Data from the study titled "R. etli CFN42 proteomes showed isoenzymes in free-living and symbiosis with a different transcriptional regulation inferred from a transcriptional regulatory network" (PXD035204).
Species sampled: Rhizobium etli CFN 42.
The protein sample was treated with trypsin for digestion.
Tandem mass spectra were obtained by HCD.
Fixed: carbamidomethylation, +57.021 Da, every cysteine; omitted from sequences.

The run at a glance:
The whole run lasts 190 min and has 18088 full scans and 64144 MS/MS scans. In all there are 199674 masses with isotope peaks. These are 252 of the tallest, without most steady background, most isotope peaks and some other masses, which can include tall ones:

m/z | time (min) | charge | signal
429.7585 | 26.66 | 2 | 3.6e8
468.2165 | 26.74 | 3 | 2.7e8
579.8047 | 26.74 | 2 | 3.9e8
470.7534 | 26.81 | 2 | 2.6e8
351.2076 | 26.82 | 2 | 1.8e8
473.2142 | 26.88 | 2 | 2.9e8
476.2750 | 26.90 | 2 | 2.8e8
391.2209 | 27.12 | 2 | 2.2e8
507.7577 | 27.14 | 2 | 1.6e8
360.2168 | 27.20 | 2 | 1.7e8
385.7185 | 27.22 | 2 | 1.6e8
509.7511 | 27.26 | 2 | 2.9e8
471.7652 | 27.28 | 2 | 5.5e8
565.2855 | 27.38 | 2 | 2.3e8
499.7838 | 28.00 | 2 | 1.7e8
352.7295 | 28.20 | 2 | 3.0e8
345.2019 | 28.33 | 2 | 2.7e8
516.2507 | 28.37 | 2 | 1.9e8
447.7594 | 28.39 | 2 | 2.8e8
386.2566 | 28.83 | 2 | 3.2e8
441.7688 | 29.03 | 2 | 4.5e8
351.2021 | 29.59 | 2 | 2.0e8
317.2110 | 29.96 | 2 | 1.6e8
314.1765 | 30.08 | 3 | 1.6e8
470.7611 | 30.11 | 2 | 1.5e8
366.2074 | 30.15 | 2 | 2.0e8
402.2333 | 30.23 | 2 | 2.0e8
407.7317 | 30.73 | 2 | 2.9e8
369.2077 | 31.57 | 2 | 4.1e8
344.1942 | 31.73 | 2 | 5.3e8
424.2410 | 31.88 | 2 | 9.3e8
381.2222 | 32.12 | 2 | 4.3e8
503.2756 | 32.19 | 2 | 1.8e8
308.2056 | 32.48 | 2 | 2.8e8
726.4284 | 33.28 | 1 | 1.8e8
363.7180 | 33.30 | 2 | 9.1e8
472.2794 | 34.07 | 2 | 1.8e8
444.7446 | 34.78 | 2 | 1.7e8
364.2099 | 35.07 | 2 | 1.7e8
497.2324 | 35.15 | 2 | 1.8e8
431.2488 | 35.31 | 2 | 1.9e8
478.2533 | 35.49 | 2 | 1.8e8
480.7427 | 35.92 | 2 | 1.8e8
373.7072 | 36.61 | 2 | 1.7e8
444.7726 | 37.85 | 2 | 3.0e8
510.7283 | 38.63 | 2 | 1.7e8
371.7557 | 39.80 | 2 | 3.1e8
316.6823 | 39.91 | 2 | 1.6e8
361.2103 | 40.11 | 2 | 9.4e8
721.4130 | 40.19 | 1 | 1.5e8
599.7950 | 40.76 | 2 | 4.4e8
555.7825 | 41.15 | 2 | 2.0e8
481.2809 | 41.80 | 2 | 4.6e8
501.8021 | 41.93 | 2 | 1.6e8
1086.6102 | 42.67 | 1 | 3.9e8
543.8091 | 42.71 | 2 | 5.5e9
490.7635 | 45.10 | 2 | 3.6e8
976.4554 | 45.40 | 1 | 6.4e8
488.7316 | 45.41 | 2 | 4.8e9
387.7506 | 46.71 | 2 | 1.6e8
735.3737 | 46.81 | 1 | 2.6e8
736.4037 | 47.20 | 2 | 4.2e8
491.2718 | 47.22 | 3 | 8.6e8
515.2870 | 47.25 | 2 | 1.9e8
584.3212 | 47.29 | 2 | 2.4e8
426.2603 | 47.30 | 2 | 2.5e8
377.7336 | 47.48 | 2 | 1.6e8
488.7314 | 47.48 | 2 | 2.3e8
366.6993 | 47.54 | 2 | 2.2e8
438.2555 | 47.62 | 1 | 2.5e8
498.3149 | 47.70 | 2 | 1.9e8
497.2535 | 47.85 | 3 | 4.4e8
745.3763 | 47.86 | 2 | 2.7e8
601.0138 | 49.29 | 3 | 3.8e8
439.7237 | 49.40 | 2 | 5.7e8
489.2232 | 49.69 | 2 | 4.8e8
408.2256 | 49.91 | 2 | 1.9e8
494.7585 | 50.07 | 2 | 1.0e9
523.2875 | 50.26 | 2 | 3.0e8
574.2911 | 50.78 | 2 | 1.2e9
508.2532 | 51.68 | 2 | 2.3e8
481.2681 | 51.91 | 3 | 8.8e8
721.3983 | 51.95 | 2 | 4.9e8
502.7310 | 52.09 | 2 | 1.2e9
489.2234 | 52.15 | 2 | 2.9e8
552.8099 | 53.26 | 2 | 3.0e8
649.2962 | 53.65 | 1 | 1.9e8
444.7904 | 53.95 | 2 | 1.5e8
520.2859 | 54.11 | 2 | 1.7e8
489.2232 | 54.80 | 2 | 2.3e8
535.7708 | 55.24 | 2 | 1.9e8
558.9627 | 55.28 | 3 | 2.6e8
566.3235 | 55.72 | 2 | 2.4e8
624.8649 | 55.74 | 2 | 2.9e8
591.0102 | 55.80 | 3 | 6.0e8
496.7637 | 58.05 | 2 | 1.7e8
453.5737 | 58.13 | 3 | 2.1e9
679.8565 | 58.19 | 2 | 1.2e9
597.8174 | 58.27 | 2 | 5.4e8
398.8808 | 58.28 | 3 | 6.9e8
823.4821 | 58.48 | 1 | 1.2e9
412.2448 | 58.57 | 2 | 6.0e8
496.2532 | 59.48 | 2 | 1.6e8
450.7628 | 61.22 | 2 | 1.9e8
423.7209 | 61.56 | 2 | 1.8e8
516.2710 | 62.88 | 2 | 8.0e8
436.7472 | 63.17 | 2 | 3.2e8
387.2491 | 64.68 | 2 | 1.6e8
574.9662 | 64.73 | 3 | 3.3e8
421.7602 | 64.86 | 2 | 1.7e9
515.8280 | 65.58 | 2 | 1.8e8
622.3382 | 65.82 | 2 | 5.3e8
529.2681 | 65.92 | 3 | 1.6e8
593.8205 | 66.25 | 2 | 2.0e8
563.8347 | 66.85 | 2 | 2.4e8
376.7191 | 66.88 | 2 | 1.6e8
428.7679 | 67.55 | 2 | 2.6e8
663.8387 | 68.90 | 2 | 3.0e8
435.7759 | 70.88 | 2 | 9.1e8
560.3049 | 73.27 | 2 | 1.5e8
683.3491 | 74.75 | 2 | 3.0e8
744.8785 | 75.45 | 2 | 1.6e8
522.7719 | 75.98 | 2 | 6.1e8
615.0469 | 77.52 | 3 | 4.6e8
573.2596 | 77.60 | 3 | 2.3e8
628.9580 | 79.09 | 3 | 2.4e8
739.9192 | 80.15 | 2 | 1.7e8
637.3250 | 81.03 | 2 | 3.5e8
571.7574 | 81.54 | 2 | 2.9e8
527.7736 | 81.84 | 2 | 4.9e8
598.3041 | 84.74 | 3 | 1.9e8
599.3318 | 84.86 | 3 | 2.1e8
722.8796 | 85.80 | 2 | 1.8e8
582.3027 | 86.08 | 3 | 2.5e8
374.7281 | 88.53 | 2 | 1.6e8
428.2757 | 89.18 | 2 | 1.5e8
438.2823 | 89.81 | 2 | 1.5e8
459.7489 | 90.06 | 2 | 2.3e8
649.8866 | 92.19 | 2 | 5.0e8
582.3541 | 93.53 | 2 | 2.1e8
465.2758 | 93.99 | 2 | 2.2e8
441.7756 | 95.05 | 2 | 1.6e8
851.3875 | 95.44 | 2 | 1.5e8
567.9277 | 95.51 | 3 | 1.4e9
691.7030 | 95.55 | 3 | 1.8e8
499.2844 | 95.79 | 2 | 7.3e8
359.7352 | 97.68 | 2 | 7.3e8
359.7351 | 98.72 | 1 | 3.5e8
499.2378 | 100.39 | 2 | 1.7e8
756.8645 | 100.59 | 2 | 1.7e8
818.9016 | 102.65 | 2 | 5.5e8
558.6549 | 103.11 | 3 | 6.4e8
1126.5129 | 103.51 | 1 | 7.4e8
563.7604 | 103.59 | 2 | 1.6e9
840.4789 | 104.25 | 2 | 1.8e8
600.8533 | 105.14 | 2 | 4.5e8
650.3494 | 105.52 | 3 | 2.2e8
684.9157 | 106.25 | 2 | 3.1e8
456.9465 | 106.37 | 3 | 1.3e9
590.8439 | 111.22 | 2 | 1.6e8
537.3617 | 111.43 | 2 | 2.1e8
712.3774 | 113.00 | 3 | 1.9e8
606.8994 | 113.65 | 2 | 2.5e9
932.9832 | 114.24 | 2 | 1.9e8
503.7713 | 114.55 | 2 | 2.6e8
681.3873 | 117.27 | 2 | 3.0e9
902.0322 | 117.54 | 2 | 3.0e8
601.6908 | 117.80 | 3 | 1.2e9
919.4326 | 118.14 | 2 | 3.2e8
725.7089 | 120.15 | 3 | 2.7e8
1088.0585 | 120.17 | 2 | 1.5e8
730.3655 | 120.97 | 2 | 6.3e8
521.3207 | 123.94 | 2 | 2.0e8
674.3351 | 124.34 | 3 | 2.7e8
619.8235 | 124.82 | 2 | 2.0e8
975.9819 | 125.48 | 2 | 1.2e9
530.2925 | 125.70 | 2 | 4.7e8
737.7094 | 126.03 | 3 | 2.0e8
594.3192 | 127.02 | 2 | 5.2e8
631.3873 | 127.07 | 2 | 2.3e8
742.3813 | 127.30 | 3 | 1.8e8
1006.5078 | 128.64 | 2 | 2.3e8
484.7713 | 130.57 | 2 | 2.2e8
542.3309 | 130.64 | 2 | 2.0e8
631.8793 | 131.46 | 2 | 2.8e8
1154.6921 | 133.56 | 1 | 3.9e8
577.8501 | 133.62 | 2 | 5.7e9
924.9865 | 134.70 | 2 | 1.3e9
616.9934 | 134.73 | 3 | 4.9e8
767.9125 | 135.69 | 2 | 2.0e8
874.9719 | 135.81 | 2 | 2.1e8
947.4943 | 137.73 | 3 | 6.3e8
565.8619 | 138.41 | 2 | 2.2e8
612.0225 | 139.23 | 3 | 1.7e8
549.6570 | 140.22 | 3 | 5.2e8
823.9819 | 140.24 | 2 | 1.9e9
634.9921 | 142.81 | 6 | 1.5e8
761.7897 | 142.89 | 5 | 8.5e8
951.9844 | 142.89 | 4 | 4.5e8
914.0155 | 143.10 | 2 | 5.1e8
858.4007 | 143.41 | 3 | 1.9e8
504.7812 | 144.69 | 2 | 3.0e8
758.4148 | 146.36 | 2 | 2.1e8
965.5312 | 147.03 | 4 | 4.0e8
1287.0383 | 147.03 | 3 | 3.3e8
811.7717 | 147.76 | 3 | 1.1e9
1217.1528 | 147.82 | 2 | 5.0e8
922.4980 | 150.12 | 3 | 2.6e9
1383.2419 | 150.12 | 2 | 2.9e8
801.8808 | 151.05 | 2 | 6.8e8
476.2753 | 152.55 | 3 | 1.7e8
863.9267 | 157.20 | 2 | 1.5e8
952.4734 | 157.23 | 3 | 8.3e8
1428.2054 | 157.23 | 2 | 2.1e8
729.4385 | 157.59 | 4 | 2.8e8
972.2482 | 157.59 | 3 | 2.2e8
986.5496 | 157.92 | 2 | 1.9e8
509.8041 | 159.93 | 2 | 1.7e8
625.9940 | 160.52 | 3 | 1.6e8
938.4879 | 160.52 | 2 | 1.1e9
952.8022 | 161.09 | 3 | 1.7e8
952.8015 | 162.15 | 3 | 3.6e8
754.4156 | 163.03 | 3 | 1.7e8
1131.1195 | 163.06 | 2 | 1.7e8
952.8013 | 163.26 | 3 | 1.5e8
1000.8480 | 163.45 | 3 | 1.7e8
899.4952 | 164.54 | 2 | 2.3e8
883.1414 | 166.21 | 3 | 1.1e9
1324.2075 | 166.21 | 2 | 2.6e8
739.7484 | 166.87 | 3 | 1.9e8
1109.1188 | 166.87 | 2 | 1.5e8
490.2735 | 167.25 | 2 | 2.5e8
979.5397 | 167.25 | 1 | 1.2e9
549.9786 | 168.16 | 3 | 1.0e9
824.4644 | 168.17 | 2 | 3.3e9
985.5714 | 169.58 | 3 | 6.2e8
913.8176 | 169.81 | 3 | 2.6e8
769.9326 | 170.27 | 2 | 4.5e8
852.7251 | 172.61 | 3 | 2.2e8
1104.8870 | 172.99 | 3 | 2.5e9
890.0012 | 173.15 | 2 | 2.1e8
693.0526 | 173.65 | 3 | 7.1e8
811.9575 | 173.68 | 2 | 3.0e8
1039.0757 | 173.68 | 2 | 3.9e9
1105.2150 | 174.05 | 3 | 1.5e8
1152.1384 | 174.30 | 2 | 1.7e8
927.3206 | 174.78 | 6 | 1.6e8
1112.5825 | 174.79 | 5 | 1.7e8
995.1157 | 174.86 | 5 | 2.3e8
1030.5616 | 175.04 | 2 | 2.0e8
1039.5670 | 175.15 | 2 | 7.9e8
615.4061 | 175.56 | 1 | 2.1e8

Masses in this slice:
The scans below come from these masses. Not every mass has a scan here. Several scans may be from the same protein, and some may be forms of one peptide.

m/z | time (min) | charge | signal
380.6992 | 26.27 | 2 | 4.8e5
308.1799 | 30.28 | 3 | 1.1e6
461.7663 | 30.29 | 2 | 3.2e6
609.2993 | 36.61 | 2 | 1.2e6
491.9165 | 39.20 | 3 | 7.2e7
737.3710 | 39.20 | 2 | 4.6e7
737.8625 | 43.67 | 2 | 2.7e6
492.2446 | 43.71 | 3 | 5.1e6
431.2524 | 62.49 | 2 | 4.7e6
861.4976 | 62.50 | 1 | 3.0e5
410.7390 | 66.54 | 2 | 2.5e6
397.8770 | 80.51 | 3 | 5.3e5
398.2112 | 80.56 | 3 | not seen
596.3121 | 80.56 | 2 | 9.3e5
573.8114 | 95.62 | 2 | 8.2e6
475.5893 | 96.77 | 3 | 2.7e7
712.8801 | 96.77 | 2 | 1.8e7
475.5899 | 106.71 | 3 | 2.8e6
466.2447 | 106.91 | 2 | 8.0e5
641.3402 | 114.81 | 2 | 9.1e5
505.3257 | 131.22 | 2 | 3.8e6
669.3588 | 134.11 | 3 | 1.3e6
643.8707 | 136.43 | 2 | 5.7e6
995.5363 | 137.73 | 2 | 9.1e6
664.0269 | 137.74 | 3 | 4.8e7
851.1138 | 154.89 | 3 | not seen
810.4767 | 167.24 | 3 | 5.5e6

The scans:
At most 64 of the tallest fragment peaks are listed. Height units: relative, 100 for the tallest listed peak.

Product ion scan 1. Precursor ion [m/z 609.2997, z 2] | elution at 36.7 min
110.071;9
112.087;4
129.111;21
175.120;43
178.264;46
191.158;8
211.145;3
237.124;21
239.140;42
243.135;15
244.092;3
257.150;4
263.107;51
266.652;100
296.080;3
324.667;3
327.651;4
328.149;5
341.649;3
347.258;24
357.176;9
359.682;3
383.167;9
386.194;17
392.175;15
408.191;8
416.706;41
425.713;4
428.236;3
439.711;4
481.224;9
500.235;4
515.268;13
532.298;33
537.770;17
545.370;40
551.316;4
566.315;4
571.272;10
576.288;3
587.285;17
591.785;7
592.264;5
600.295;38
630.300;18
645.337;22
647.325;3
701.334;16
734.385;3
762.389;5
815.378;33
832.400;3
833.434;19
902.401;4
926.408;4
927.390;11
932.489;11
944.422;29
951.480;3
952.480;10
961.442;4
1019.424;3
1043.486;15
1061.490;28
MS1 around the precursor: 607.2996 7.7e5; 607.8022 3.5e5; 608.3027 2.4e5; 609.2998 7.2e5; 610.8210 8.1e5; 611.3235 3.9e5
Fragment matches:
m/z 175.120: y1
m/z 532.298: y4
m/z 647.325: y5
m/z 359.682: y6++
m/z 832.400: y7
m/z 416.706: y7++
m/z 961.442: y8
m/z 481.224: y8++
m/z 537.770: y9++
m/z 257.150: b2
m/z 386.194: b3
m/z 500.235: b4
m/z 571.272: b5
m/z 1043.486: b9
m/z 428.236: y3-NH3
m/z 515.268: y4-NH3
m/z 630.300: y5-NH3
m/z 701.334: y6-NH3
m/z 815.378: y7-NH3
m/z 408.191: y7-NH3++
m/z 944.422: y8-NH3
m/z 239.140: b2-H2O
m/z 600.295: precursor-H2O++
m/z 243.135: int. IE
m/z 244.092: int. EN
m/z 357.176: int. IEN
m/z 112.087: imm(R-NH3)
Ranking:
1. [Acetyl]-TIENADSNRR (99%)

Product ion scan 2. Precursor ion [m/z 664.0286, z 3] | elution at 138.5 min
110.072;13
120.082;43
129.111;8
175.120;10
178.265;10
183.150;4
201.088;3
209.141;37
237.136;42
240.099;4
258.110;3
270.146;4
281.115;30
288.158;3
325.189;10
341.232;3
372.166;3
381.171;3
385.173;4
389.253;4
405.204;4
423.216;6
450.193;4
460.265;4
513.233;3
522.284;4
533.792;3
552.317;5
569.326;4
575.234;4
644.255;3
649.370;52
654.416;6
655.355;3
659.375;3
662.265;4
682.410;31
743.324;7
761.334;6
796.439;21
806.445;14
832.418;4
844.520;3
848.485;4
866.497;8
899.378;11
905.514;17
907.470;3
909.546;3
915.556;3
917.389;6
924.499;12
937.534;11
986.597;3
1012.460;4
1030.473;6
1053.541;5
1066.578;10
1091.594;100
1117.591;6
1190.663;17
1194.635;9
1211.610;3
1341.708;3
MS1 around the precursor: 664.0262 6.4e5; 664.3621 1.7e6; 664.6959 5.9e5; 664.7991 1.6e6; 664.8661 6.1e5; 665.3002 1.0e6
Fragment matches:
m/z 175.120: y1
m/z 389.253: y3
m/z 552.317: y4
m/z 649.370: y5
m/z 325.189: y5++
m/z 796.439: y6
m/z 924.499: y7
m/z 1053.541: y8
m/z 1211.610: y10
m/z 341.232: b3
m/z 569.326: b5
m/z 682.410: b6
m/z 866.497: b8
m/z 937.534: b9
m/z 1066.578: b10
m/z 533.792: b10++
m/z 1194.635: b11
m/z 1341.708: b12
m/z 907.470: y7-NH3
m/z 848.485: b8-H2O
m/z 460.265: b9-H2O++
m/z 654.416: a6
m/z 385.173: int. PSAE
m/z 513.233: int. PSAEQ
m/z 120.082: imm(F)
Ranking:
1. AIRPMLPSAEQFPYTLR (99%)
Probably mixed in: HVWVFIELER, 2+, precursor 664.36. Ions: b2 237.136, b3 423.216, b4 522.284, y5 659.375, y6 806.445, y7 905.514, y8 1091.594, y9 1190.663

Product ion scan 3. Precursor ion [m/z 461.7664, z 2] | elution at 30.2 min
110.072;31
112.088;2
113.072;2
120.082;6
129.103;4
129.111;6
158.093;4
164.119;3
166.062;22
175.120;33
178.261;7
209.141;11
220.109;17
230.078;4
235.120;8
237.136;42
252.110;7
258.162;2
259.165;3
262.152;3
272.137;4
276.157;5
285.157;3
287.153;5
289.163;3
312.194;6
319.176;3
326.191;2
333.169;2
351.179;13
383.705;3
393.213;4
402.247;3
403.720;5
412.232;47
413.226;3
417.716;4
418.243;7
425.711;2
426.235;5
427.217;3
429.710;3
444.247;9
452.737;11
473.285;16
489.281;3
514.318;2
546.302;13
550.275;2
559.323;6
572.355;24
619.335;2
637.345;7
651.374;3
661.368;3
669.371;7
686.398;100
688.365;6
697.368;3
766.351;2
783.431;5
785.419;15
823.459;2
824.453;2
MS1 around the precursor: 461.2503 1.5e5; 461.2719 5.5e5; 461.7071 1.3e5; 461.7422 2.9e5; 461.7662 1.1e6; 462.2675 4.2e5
Fragment matches:
m/z 175.120: y1
m/z 289.163: y2
m/z 402.247: y3
m/z 473.285: y4
m/z 572.355: y5
m/z 686.398: y6
m/z 823.459: y7
m/z 412.232: y7++
m/z 237.136: b2
m/z 351.179: b3
m/z 158.093: y1-NH3
m/z 272.137: y2-NH3
m/z 669.371: y6-NH3
m/z 403.720: y7-NH3++
m/z 333.169: b3-H2O
m/z 209.141: a2
m/z 252.110: int. HN
m/z 285.157: int. NVA
m/z 110.072: imm(H)
m/z 112.088: imm(R-NH3)
Ranking:
1. VHNVAINR (99%)

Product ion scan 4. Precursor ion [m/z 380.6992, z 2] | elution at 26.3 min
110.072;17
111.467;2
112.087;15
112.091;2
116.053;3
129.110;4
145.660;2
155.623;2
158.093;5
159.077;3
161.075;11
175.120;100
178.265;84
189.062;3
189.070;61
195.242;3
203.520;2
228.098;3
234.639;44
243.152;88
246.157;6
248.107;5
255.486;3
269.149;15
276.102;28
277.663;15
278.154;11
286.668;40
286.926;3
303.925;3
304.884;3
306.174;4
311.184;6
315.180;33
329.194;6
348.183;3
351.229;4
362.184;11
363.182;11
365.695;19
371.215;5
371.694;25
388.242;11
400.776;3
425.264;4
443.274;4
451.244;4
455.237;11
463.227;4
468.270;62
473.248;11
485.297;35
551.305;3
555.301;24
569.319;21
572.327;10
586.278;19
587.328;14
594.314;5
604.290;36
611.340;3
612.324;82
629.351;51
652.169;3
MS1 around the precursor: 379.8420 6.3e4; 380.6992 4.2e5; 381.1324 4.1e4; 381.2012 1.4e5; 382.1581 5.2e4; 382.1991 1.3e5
Fragment matches:
m/z 175.120: y1
m/z 388.242: y3
m/z 485.297: y4
m/z 243.152: y4++
m/z 572.327: y5
m/z 286.668: y5++
m/z 629.351: y6
m/z 315.180: y6++
m/z 189.070: b2
m/z 276.102: b3
m/z 586.278: b6
m/z 158.093: y1-NH3
m/z 371.215: y3-NH3
m/z 468.270: y4-NH3
m/z 234.639: y4-NH3++
m/z 555.301: y5-NH3
m/z 277.663: y5-H2O++
m/z 278.154: y5-NH3++
m/z 611.340: y6-H2O
m/z 612.324: y6-NH3
m/z 306.174: y6-H2O++
m/z 161.075: a2
m/z 248.107: a3
m/z 371.694: precursor-H2O++
m/z 311.184: int. PGR
m/z 112.087: imm(R-NH3)
Ranking:
1. MGSPGRR (98%)

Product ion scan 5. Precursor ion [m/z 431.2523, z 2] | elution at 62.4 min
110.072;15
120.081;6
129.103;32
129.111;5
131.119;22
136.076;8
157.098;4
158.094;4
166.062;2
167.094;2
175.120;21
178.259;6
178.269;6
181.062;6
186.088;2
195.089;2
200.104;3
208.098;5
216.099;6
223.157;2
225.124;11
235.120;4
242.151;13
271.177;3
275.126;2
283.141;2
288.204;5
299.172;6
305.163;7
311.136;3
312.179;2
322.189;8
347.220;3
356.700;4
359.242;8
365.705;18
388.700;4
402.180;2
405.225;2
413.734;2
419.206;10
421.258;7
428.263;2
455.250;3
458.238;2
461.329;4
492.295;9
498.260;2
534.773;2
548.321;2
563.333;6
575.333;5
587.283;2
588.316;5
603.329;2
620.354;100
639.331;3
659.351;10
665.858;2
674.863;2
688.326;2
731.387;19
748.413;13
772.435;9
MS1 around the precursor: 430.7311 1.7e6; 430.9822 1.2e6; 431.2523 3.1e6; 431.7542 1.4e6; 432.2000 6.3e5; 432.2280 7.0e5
Fragment matches:
m/z 175.120: y1
m/z 322.189: y2
m/z 421.258: y3
m/z 492.295: y4
m/z 563.333: y5
m/z 620.354: y6
m/z 748.413: y7
m/z 242.151: b2
m/z 299.172: b3
m/z 158.094: y1-NH3
m/z 305.163: y2-NH3
m/z 603.329: y6-NH3
m/z 731.387: y7-NH3
m/z 225.124: b2-NH3
m/z 271.177: a3
m/z 186.088: int. QG
m/z 200.104: int. GAA
m/z 120.081: imm(F)
Ranking:
1. LQGAAVFR (99%)

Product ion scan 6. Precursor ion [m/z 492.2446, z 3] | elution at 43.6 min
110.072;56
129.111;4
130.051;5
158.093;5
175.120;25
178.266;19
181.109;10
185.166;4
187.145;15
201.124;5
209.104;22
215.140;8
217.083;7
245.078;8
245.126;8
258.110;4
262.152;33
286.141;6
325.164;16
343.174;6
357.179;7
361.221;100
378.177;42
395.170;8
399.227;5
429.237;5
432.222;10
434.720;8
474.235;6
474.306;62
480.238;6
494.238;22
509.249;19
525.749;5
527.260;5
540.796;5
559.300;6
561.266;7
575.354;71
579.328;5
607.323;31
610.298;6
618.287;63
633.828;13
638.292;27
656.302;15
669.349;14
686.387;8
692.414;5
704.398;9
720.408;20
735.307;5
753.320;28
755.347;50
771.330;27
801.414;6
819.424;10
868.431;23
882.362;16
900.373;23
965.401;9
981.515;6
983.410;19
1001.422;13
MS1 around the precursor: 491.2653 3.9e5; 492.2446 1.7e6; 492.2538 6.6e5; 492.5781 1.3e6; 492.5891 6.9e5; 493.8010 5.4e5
Fragment matches:
m/z 175.120: y1
m/z 262.152: y2
m/z 361.221: y3
m/z 474.306: y4
m/z 575.354: y5
m/z 704.398: y6
m/z 819.424: y7
m/z 343.174: b3
m/z 527.260: b5
m/z 656.302: b6
m/z 771.330: b7
m/z 900.373: b8
m/z 1001.422: b9
m/z 158.093: y1-NH3
m/z 245.126: y2-NH3
m/z 686.387: y6-H2O
m/z 801.414: y7-H2O
m/z 325.164: b3-H2O
m/z 509.249: b5-H2O
m/z 638.292: b6-H2O
m/z 753.320: b7-H2O
m/z 882.362: b8-H2O
m/z 983.410: b9-H2O
m/z 187.145: int. TL-CO
m/z 215.140: int. TL
m/z 217.083: int. SE
m/z 245.078: int. EN[Deamidated]
Ranking:
1. EGRPSEN[Deamidated]ETLVSR (99%)

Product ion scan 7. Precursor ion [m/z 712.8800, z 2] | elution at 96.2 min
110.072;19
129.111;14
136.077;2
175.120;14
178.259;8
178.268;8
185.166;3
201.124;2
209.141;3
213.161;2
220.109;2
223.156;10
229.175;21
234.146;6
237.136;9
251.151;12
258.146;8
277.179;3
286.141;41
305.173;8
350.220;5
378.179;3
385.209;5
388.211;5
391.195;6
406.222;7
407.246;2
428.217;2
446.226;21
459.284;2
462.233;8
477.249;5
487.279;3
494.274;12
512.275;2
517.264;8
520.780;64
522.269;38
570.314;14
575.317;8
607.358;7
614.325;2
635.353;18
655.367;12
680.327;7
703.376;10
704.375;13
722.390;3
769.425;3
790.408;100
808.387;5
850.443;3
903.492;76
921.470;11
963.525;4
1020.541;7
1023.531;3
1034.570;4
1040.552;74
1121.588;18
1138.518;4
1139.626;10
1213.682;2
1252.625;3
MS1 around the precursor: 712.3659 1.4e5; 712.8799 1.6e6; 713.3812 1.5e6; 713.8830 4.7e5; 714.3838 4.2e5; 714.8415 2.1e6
Fragment matches:
m/z 175.120: y1
m/z 391.195: y3
m/z 462.233: y4
m/z 575.317: y5
m/z 703.376: y6
m/z 790.408: y7
m/z 903.492: y8
m/z 1040.552: y9
m/z 520.780: y9++
m/z 1139.626: y10
m/z 570.314: y10++
m/z 655.367: y12++
m/z 286.141: b3
m/z 385.209: b4
m/z 522.269: b5
m/z 635.353: b6
m/z 722.390: b7
m/z 850.443: b8
m/z 963.525: b9
m/z 1034.570: b10
m/z 1023.531: y9-NH3
m/z 258.146: a3
m/z 494.274: a5
m/z 607.358: a6
m/z 185.166: int. LV-CO
m/z 201.124: int. IS
m/z 209.141: int. VH-CO
m/z 213.161: int. LV
m/z 223.156: int. HI-CO
m/z 237.136: int. VH
m/z 251.151: int. HI
m/z 350.220: int. LVH
m/z 110.072: imm(H)
Ranking:
1. DGLVHISQLASER (99%)

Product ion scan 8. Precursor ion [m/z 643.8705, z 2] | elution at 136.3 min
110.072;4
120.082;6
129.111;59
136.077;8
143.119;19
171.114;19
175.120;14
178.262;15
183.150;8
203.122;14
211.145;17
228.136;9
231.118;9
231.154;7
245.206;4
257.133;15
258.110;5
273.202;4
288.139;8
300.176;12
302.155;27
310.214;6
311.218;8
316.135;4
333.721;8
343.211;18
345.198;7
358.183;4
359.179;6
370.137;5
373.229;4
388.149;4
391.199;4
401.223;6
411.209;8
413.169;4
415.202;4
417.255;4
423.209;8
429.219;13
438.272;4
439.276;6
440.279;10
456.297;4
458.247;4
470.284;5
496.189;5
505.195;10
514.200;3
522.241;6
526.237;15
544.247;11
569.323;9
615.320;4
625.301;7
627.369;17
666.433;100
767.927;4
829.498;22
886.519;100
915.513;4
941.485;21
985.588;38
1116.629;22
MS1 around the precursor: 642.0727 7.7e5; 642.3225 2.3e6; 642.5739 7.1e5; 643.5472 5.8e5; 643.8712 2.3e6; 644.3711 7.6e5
Fragment matches:
m/z 175.120: y1
m/z 343.211: y3
m/z 456.297: y4
m/z 666.433: y6
m/z 333.721: y6++
m/z 829.498: y7
m/z 886.519: y8
m/z 985.588: y9
m/z 1116.629: y10
m/z 171.114: b2
m/z 302.155: b3
m/z 401.223: b4
m/z 458.247: b5
m/z 143.119: a2
m/z 373.229: a4
m/z 183.150: int. PL-CO
m/z 203.122: int. VM-CO
m/z 211.145: int. PL
m/z 231.118: int. VM
m/z 288.139: int. MVG
m/z 136.077: imm(Y)
Ranking:
1. AVMVGYPLLPAR (99%)

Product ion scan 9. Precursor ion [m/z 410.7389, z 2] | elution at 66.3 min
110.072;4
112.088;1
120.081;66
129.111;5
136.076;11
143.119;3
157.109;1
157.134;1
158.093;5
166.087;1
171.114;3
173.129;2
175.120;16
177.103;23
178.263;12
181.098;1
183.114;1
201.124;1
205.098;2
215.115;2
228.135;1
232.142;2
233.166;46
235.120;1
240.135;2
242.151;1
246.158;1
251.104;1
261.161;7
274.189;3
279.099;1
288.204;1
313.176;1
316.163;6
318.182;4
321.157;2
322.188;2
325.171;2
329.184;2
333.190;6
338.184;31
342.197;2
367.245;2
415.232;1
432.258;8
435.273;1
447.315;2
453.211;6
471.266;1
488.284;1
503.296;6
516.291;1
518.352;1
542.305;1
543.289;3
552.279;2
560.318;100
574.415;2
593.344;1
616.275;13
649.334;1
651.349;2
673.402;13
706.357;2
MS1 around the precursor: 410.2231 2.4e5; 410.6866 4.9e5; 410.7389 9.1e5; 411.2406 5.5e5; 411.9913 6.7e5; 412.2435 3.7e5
Fragment matches:
m/z 175.120: y1
m/z 232.142: y2
m/z 333.190: y3
m/z 432.258: y4
m/z 503.296: y5
m/z 560.318: y6
m/z 673.402: y7
m/z 261.161: b2
m/z 318.182: b3
m/z 488.284: b5
m/z 157.109: y1-H2O
m/z 158.093: y1-NH3
m/z 215.115: y2-NH3
m/z 316.163: y3-NH3
m/z 415.232: y4-NH3
m/z 542.305: y6-H2O
m/z 543.289: y6-NH3
m/z 233.166: a2
m/z 143.119: int. LG-CO
m/z 171.114: int. LG
m/z 173.129: int. VT-CO
m/z 183.114: int. VT-H2O
m/z 201.124: int. VT
m/z 228.135: int. GAV
m/z 242.151: int. LGA
m/z 329.184: int. GAVT
m/z 112.088: imm(R-NH3)
m/z 120.081: imm(F)
Ranking:
1. FLGAVTGR (99%)

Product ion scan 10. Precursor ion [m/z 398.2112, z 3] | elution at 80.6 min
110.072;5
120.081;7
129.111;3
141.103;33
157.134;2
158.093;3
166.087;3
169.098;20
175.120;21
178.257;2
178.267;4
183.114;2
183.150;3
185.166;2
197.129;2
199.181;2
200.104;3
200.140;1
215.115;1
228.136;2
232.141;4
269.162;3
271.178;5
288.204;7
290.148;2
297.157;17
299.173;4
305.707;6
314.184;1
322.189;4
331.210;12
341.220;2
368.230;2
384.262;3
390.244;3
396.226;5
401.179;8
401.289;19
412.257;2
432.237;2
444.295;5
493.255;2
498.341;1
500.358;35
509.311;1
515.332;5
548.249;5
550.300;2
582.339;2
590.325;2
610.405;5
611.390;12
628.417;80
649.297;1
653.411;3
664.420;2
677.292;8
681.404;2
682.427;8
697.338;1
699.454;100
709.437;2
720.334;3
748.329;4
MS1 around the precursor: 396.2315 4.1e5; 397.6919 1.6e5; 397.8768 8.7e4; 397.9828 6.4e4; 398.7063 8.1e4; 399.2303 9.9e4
Fragment matches:
m/z 175.120: y1
m/z 232.141: y2
m/z 331.210: y3
m/z 444.295: y4
m/z 515.332: y5
m/z 396.226: y7++
m/z 401.179: b3
m/z 548.249: b4
m/z 677.292: b5
m/z 748.329: b6
m/z 158.093: y1-NH3
m/z 215.115: y2-NH3
m/z 314.184: y3-NH3
m/z 649.297: a5
m/z 720.334: a6
m/z 120.081: imm(F)
Ranking:
1. REDFEAIVGR via the M+1 peak (99%)

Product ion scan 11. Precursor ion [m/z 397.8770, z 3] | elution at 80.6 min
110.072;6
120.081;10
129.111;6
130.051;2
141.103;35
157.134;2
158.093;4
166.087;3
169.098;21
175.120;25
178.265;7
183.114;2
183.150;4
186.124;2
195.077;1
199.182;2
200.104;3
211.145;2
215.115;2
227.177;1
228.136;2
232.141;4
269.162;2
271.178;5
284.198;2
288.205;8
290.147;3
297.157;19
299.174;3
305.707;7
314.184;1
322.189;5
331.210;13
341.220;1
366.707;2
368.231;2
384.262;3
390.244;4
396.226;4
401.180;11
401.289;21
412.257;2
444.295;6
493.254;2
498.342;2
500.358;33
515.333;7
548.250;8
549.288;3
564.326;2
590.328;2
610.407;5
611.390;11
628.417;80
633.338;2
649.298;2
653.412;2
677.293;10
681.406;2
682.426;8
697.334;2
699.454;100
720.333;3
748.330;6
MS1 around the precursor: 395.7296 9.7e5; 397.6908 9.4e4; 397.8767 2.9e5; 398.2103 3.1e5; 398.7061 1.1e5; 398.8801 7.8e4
Fragment matches:
m/z 175.120: y1
m/z 232.141: y2
m/z 331.210: y3
m/z 444.295: y4
m/z 515.333: y5
m/z 396.226: y7++
m/z 401.180: b3
m/z 548.250: b4
m/z 677.293: b5
m/z 748.330: b6
m/z 158.093: y1-NH3
m/z 215.115: y2-NH3
m/z 314.184: y3-NH3
m/z 649.298: a5
m/z 720.333: a6
m/z 284.198: int. AIV
m/z 341.220: int. AIVG
m/z 120.081: imm(F)
Ranking:
1. REDFEAIVGR (99%)

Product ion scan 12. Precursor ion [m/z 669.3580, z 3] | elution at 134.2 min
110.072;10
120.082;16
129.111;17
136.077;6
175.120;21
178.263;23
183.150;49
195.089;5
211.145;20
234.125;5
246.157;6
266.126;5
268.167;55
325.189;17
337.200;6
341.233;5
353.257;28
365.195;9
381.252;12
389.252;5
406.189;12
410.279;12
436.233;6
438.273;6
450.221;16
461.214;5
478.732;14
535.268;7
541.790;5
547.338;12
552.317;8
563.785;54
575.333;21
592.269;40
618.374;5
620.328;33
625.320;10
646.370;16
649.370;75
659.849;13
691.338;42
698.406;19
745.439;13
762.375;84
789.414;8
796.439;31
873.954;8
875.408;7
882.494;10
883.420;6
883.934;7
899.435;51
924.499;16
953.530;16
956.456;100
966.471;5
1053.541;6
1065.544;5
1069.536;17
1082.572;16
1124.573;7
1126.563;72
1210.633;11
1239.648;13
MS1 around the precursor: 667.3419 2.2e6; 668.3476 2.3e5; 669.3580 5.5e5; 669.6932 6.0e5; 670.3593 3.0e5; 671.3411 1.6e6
Against scan 2, this peptide measures about 15.99 Da heavier. Recurring here: that scan's y1, y3, y4, y5, y5++, y6, y7 and y8. Shifted by that mass, divided by the ion's charge: that scan's b6 to 698.406, b8 to 882.494, b9 to 953.530, b10 to 1082.572, b10++ to 541.790.
Fragment matches:
m/z 175.120: y1
m/z 389.252: y3
m/z 552.317: y4
m/z 649.370: y5
m/z 325.189: y5++
m/z 796.439: y6
m/z 924.499: y7
m/z 1053.541: y8
m/z 1124.573: y9
m/z 341.233: b3
m/z 698.406: b6
m/z 882.494: b8
m/z 953.530: b9
m/z 1082.572: b10
m/z 541.790: b10++
m/z 1210.633: b11
m/z 1065.544: b10-NH3
m/z 120.082: imm(F)
m/z 136.077: imm(Y)
Ranking:
1. AIRPM[Oxidation]LPSAEQFPYTLR (99%)

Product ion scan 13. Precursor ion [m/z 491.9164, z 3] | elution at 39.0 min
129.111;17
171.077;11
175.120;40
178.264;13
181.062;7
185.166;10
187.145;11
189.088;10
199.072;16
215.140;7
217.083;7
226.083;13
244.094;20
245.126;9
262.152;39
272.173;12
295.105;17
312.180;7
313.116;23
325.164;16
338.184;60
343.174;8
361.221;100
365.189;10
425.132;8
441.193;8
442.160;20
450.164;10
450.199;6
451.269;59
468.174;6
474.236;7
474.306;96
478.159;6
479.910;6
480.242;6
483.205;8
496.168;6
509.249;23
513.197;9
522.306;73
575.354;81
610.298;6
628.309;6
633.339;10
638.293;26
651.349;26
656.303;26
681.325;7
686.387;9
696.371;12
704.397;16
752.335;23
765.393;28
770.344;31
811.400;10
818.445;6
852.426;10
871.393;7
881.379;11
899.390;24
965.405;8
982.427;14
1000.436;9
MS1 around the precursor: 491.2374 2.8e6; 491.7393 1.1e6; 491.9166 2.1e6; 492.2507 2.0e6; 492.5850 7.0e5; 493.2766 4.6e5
Relative to scan 6, this peptide measures about 0.98 Da lighter. Recurring here: that scan's b3, b6, y1, y2, y3, y4, y5 and y6. Moved by the same mass: scan 6's b7 to 770.344, b8 to 899.390, b9 to 1000.436, y7 to 818.445.
Fragment matches:
m/z 175.120: y1
m/z 262.152: y2
m/z 361.221: y3
m/z 474.306: y4
m/z 575.354: y5
m/z 704.397: y6
m/z 818.445: y7
m/z 343.174: b3
m/z 656.303: b6
m/z 770.344: b7
m/z 899.390: b8
m/z 450.199: b8++
m/z 1000.436: b9
m/z 245.126: y2-NH3
m/z 686.387: y6-H2O
m/z 325.164: b3-H2O
m/z 509.249: b5-H2O
m/z 638.293: b6-H2O
m/z 752.335: b7-H2O
m/z 881.379: b8-H2O
m/z 441.193: b8-H2O++
m/z 982.427: b9-H2O
m/z 628.309: a6
m/z 871.393: a8
m/z 187.145: int. TL-CO
m/z 215.140: int. TL
m/z 226.083: int. EN-H2O
m/z 244.094: int. EN
Ranking:
1. EGRPSENETLVSR (99%)
Probably mixed in: ESNEALYR, 2+, precursor 491.24. Ions: b2 217.083, y2 338.184, y3 451.269, y4 522.306, y5 651.349, y6 765.393, y7 852.426

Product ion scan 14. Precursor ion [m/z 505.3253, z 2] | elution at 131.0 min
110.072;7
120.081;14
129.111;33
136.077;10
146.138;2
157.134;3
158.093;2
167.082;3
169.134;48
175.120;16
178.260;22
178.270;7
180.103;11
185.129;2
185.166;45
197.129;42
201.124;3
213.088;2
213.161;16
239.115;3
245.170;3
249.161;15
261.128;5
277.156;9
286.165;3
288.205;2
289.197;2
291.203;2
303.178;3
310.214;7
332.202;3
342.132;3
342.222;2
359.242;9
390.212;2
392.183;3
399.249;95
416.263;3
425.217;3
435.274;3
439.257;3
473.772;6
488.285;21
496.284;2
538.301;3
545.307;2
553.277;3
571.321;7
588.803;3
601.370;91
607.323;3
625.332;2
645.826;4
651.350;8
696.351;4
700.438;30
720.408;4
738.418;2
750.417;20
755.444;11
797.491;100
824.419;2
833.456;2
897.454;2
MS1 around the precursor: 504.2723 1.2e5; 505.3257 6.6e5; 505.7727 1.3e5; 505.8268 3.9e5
Fragment matches:
m/z 175.120: y1
m/z 288.205: y2
m/z 359.242: y3
m/z 488.285: y4
m/z 601.370: y5
m/z 700.438: y6
m/z 797.491: y7
m/z 399.249: y7++
m/z 213.161: b2
m/z 310.214: b3
m/z 158.093: y1-NH3
m/z 185.166: a2
m/z 157.134: int. AL-CO
m/z 169.134: int. PV-CO
m/z 185.129: int. AL
m/z 197.129: int. PV
m/z 439.257: int. PVIE
Ranking:
1. VLPVIEALR (99%)

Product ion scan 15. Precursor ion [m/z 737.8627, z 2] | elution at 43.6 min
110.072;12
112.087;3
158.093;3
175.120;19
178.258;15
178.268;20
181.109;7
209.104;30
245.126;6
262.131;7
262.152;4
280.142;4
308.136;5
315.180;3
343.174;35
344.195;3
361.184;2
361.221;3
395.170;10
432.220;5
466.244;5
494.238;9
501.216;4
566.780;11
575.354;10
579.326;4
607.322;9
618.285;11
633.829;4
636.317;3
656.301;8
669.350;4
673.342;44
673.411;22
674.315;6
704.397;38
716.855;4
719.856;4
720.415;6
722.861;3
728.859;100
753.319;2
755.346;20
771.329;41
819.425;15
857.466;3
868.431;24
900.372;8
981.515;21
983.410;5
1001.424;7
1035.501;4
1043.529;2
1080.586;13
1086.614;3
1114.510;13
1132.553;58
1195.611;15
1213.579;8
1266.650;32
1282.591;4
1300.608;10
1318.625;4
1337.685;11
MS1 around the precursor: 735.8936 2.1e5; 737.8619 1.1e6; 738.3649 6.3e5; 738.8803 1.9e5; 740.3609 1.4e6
Same neutral mass as scan 6, at another charge and at about the same time. The peaks in common include that scan's b8, b9, y1, y2, y3, y5, y6 and y7.
Fragment matches:
m/z 175.120: y1
m/z 262.152: y2
m/z 361.221: y3
m/z 575.354: y5
m/z 704.397: y6
m/z 819.425: y7
m/z 1035.501: y9
m/z 1132.553: y10
m/z 566.780: y10++
m/z 673.342: y12++
m/z 343.174: b3
m/z 656.301: b6
m/z 771.329: b7
m/z 900.372: b8
m/z 1001.424: b9
m/z 501.216: b9++
m/z 1114.510: b10
m/z 1213.579: b11
m/z 1300.608: b12
m/z 158.093: y1-NH3
m/z 245.126: y2-NH3
m/z 344.195: y3-NH3
m/z 636.317: y11-NH3++
m/z 753.319: b7-H2O
m/z 983.410: b9-H2O
m/z 1282.591: b12-H2O
m/z 315.180: a3
m/z 728.859: precursor-H2O++
m/z 112.087: imm(R-NH3)
Ranking:
1. EGRPSEN[Deamidated]ETLVSR (99%)

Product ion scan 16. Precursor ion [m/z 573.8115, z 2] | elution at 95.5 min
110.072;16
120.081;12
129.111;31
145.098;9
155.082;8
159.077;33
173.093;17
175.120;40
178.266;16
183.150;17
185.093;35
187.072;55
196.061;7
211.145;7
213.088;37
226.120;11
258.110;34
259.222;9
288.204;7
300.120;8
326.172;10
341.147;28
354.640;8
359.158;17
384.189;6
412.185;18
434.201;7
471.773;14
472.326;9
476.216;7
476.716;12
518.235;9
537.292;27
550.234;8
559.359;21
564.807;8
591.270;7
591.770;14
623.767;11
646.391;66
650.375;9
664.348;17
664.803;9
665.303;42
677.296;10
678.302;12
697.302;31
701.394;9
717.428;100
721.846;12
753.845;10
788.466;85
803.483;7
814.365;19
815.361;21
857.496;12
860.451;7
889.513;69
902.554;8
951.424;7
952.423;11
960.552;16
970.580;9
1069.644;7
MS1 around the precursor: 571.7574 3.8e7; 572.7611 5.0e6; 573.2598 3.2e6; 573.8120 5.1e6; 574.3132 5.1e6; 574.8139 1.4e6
Fragment matches:
m/z 175.120: y1
m/z 288.204: y2
m/z 472.326: y4
m/z 559.359: y5
m/z 646.391: y6
m/z 717.428: y7
m/z 788.466: y8
m/z 889.513: y9
m/z 960.552: y10
m/z 187.072: b2
m/z 258.110: b3
m/z 359.158: b4
m/z 471.773: y10-H2O++
m/z 341.147: b4-H2O
m/z 412.185: b5-H2O
m/z 159.077: a2
m/z 564.807: precursor-H2O++
m/z 145.098: int. AT-CO
m/z 155.082: int. AT-H2O
m/z 173.093: int. AT
Ranking:
1. DAATAASSALLR (99%)

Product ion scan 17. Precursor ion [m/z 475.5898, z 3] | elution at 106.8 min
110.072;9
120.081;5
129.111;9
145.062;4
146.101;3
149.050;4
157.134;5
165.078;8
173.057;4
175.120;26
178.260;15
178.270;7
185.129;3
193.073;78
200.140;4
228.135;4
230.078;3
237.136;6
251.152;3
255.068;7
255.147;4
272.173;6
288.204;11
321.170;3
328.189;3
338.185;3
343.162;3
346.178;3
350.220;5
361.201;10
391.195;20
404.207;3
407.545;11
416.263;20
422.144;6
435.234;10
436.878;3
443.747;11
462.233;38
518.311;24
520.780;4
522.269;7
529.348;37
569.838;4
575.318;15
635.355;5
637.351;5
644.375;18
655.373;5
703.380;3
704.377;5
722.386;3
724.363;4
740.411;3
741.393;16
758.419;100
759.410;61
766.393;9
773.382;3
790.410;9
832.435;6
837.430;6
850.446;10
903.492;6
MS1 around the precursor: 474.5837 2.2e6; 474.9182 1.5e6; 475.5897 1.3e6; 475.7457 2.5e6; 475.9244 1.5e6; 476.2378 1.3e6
The same neutral mass as scan 7, in a different charge state, but 11 min later. Recurring here: that scan's y3, y4, y5, y6, y7, y8, y9++ and y12++.
Fragment matches:
m/z 175.120: y1
m/z 391.195: y3
m/z 462.233: y4
m/z 575.318: y5
m/z 703.380: y6
m/z 790.410: y7
m/z 903.492: y8
m/z 520.780: y9++
m/z 655.373: y12++
m/z 173.057: b2
m/z 522.269: b5
m/z 635.355: b6
m/z 722.386: b7
m/z 850.446: b8
m/z 773.382: y7-NH3
m/z 704.377: b7-H2O
m/z 832.435: b8-H2O
m/z 145.062: a2
m/z 338.185: int. HIS
m/z 350.220: int. LVH
m/z 110.072: imm(H)
Ranking:
1. DGLVHISQLASER (99%)

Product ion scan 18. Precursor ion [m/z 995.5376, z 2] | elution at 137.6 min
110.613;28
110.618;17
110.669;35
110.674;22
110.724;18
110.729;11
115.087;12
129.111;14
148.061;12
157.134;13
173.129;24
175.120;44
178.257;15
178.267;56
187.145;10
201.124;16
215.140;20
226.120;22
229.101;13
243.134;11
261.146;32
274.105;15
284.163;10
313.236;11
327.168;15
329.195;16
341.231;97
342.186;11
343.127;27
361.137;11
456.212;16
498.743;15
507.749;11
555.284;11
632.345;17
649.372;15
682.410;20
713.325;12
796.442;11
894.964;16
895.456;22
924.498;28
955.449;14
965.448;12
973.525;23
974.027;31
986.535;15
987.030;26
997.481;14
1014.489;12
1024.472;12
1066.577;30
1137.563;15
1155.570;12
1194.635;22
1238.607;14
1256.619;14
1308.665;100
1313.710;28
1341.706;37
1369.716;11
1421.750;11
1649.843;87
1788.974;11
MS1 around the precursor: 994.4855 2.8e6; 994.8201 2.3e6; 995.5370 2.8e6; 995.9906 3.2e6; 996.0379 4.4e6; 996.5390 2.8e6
Same neutral mass as scan 2, in a different charge state. The peaks in common include scan 2's b6, b10, b11, b12, y1, y5, y6 and y7.
Fragment matches:
m/z 175.120: y1
m/z 649.372: y5
m/z 796.442: y6
m/z 924.498: y7
m/z 1308.665: y11
m/z 1421.750: y12
m/z 1649.843: y14
m/z 341.231: b3
m/z 682.410: b6
m/z 1066.577: b10
m/z 1194.635: b11
m/z 1341.706: b12
m/z 632.345: y5-NH3
m/z 894.964: y15-NH3++
m/z 157.134: a2
m/z 313.236: a3
m/z 1313.710: a12
m/z 986.535: precursor-H2O++
m/z 987.030: precursor-NH3++
m/z 187.145: int. TL-CO
m/z 215.140: int. TL
m/z 229.101: int. PM
m/z 342.186: int. PML
Ranking:
1. AIRPMLPSAEQFPYTLR (90%)

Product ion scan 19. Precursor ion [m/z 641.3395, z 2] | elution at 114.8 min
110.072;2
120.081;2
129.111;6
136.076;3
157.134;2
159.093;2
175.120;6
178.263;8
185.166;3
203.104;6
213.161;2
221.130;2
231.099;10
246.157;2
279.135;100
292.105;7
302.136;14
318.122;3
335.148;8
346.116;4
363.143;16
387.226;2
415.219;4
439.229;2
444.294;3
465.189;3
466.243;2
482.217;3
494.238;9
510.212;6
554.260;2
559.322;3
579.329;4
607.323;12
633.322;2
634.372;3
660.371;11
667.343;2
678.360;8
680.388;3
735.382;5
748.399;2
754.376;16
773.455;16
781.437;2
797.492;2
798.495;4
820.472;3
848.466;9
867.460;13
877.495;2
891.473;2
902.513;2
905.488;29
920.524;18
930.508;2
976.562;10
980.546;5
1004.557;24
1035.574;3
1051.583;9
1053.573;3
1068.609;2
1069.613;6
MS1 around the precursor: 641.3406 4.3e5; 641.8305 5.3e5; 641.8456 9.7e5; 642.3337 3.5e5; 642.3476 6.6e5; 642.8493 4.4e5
Fragment matches:
m/z 175.120: y1
m/z 439.229: y3
m/z 554.260: y4
m/z 667.343: y5
m/z 754.376: y6
m/z 867.460: y7
m/z 980.546: y8
m/z 1051.583: y9
m/z 231.099: b2
m/z 302.136: b3
m/z 415.219: b4
m/z 203.104: a2
m/z 387.226: a4
m/z 136.076: imm(Y)
Ranking:
1. TEALISIDTYR (99%)

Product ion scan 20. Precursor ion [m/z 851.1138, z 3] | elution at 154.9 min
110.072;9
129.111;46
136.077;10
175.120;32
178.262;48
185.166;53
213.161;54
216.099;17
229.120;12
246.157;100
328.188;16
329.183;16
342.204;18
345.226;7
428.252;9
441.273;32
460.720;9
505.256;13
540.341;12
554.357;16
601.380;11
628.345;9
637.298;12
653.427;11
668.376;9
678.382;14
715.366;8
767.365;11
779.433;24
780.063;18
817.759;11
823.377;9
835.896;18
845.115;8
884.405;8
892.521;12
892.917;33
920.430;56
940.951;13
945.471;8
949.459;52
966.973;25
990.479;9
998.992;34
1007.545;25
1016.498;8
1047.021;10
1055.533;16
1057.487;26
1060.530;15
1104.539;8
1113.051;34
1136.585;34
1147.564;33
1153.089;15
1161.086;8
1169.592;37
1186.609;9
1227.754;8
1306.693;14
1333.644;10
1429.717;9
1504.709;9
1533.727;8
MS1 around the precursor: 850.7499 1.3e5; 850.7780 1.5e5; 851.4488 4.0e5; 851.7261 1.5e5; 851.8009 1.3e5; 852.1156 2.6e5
Fragment matches:
m/z 175.120: y1
m/z 246.157: y2
m/z 1104.539: y9
m/z 1533.727: y13
m/z 1055.533: y19++
m/z 1113.051: y20++
m/z 1169.592: y21++
m/z 213.161: b2
m/z 441.273: b4
m/z 1153.089: b21++
m/z 1047.021: y19-NH3++
m/z 1161.086: y21-NH3++
m/z 1429.717: b14-NH3
m/z 715.366: b14-NH3++
m/z 185.166: a2
m/z 328.188: int. VLD
m/z 329.183: int. AKE
Ranking:
1. IVLDPGFGFAKETAEENLELMAR via the M+1 peak (40%)
2. another sequence or form (60%)

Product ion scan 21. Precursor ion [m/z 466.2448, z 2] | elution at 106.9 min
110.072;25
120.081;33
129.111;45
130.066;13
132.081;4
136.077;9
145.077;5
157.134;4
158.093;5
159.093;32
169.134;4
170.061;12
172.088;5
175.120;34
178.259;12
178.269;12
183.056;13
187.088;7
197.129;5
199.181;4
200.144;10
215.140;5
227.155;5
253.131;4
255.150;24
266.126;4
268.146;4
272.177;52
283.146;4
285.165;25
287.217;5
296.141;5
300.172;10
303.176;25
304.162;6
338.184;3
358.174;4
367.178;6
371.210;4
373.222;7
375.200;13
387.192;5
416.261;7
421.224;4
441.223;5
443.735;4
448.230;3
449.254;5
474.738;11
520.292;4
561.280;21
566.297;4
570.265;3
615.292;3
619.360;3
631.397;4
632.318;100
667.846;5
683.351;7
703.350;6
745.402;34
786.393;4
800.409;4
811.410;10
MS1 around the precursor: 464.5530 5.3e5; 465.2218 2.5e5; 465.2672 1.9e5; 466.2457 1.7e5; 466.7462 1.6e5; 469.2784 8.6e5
Fragment matches:
m/z 175.120: y1
m/z 304.162: y2
m/z 375.200: y3
m/z 561.280: y4
m/z 632.318: y5
m/z 745.402: y6
m/z 300.172: b2
m/z 371.210: b3
m/z 158.093: y1-NH3
m/z 358.174: y3-NH3
m/z 615.292: y5-NH3
m/z 272.177: a2
m/z 159.093: imm(W)
Ranking:
1. WLAWAER (99%)

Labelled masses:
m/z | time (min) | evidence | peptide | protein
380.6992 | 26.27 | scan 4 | MGSPGRR | pnp
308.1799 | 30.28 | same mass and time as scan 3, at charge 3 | VHNVAINR | folP
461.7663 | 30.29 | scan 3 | VHNVAINR | folP
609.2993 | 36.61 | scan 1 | [Acetyl]-TIENADSNRR | Exopolysaccharide biosynthesis protein (Q2K3Z7)
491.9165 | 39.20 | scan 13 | EGRPSENETLVSR | pnp
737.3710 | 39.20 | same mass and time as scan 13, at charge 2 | EGRPSENETLVSR | pnp
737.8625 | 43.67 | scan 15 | EGRPSEN[Deamidated]ETLVSR | pnp
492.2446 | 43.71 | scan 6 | EGRPSEN[Deamidated]ETLVSR | pnp
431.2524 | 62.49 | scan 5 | LQGAAVFR | folP
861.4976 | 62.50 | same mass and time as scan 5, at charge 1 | LQGAAVFR | folP
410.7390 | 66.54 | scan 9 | FLGAVTGR | folP
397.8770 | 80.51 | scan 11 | REDFEAIVGR | Exopolysaccharide biosynthesis protein (Q2K3Z7)
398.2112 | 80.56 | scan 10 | REDFEAIVGR via the M+1 peak | Exopolysaccharide biosynthesis protein (Q2K3Z7)
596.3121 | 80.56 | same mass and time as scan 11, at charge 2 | REDFEAIVGR | Exopolysaccharide biosynthesis protein (Q2K3Z7)
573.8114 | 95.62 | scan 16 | DAATAASSALLR | folP
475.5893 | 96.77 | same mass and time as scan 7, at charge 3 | DGLVHISQLASER | pnp
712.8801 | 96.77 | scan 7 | DGLVHISQLASER | pnp
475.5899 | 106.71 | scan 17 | DGLVHISQLASER | pnp
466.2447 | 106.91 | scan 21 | WLAWAER | Exopolysaccharide biosynthesis protein (Q2K3Z7)
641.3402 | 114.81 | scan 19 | TEALISIDTYR | folP
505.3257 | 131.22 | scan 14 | VLPVIEALR | folP
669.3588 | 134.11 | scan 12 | AIRPM[Oxidation]LPSAEQFPYTLR | pnp
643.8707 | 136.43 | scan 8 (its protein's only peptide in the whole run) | AVMVGYPLLPAR | bioY (rests on one peptide)
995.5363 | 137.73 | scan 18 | AIRPMLPSAEQFPYTLR | pnp
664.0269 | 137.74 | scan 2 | AIRPMLPSAEQFPYTLR | pnp
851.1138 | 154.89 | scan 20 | IVLDPGFGFAKETAEENLELMAR via the M+1 peak (only a guess) | folP, if the peptide is right
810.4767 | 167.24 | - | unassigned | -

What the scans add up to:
- Scans 1, 10, 11 and 21: 3 peptides of Exopolysaccharide biosynthesis protein (RHE_CH03684, Q2K3Z7). These scans cover residues 30-39, 135-144 and 148-154 of its 247 residues.
- Scans 2, 4, 6, 7, 12, 13, 15, 17 and 18: 4 peptides of Polyribonucleotide nucleotidyltransferase (pnp, Q2KE00). These scans cover residues 81-93, 394-400, 411-427 and 647-659 of its 712 residues.
- Scans 3, 5, 9, 14, 16 and 19: 6 peptides of Dihydropteroate synthase (folP, Q2K7S0). These scans cover residues 98-106, 109-119, 239-246 and 252-279 of its 301 residues. Scan 20 may belong here too.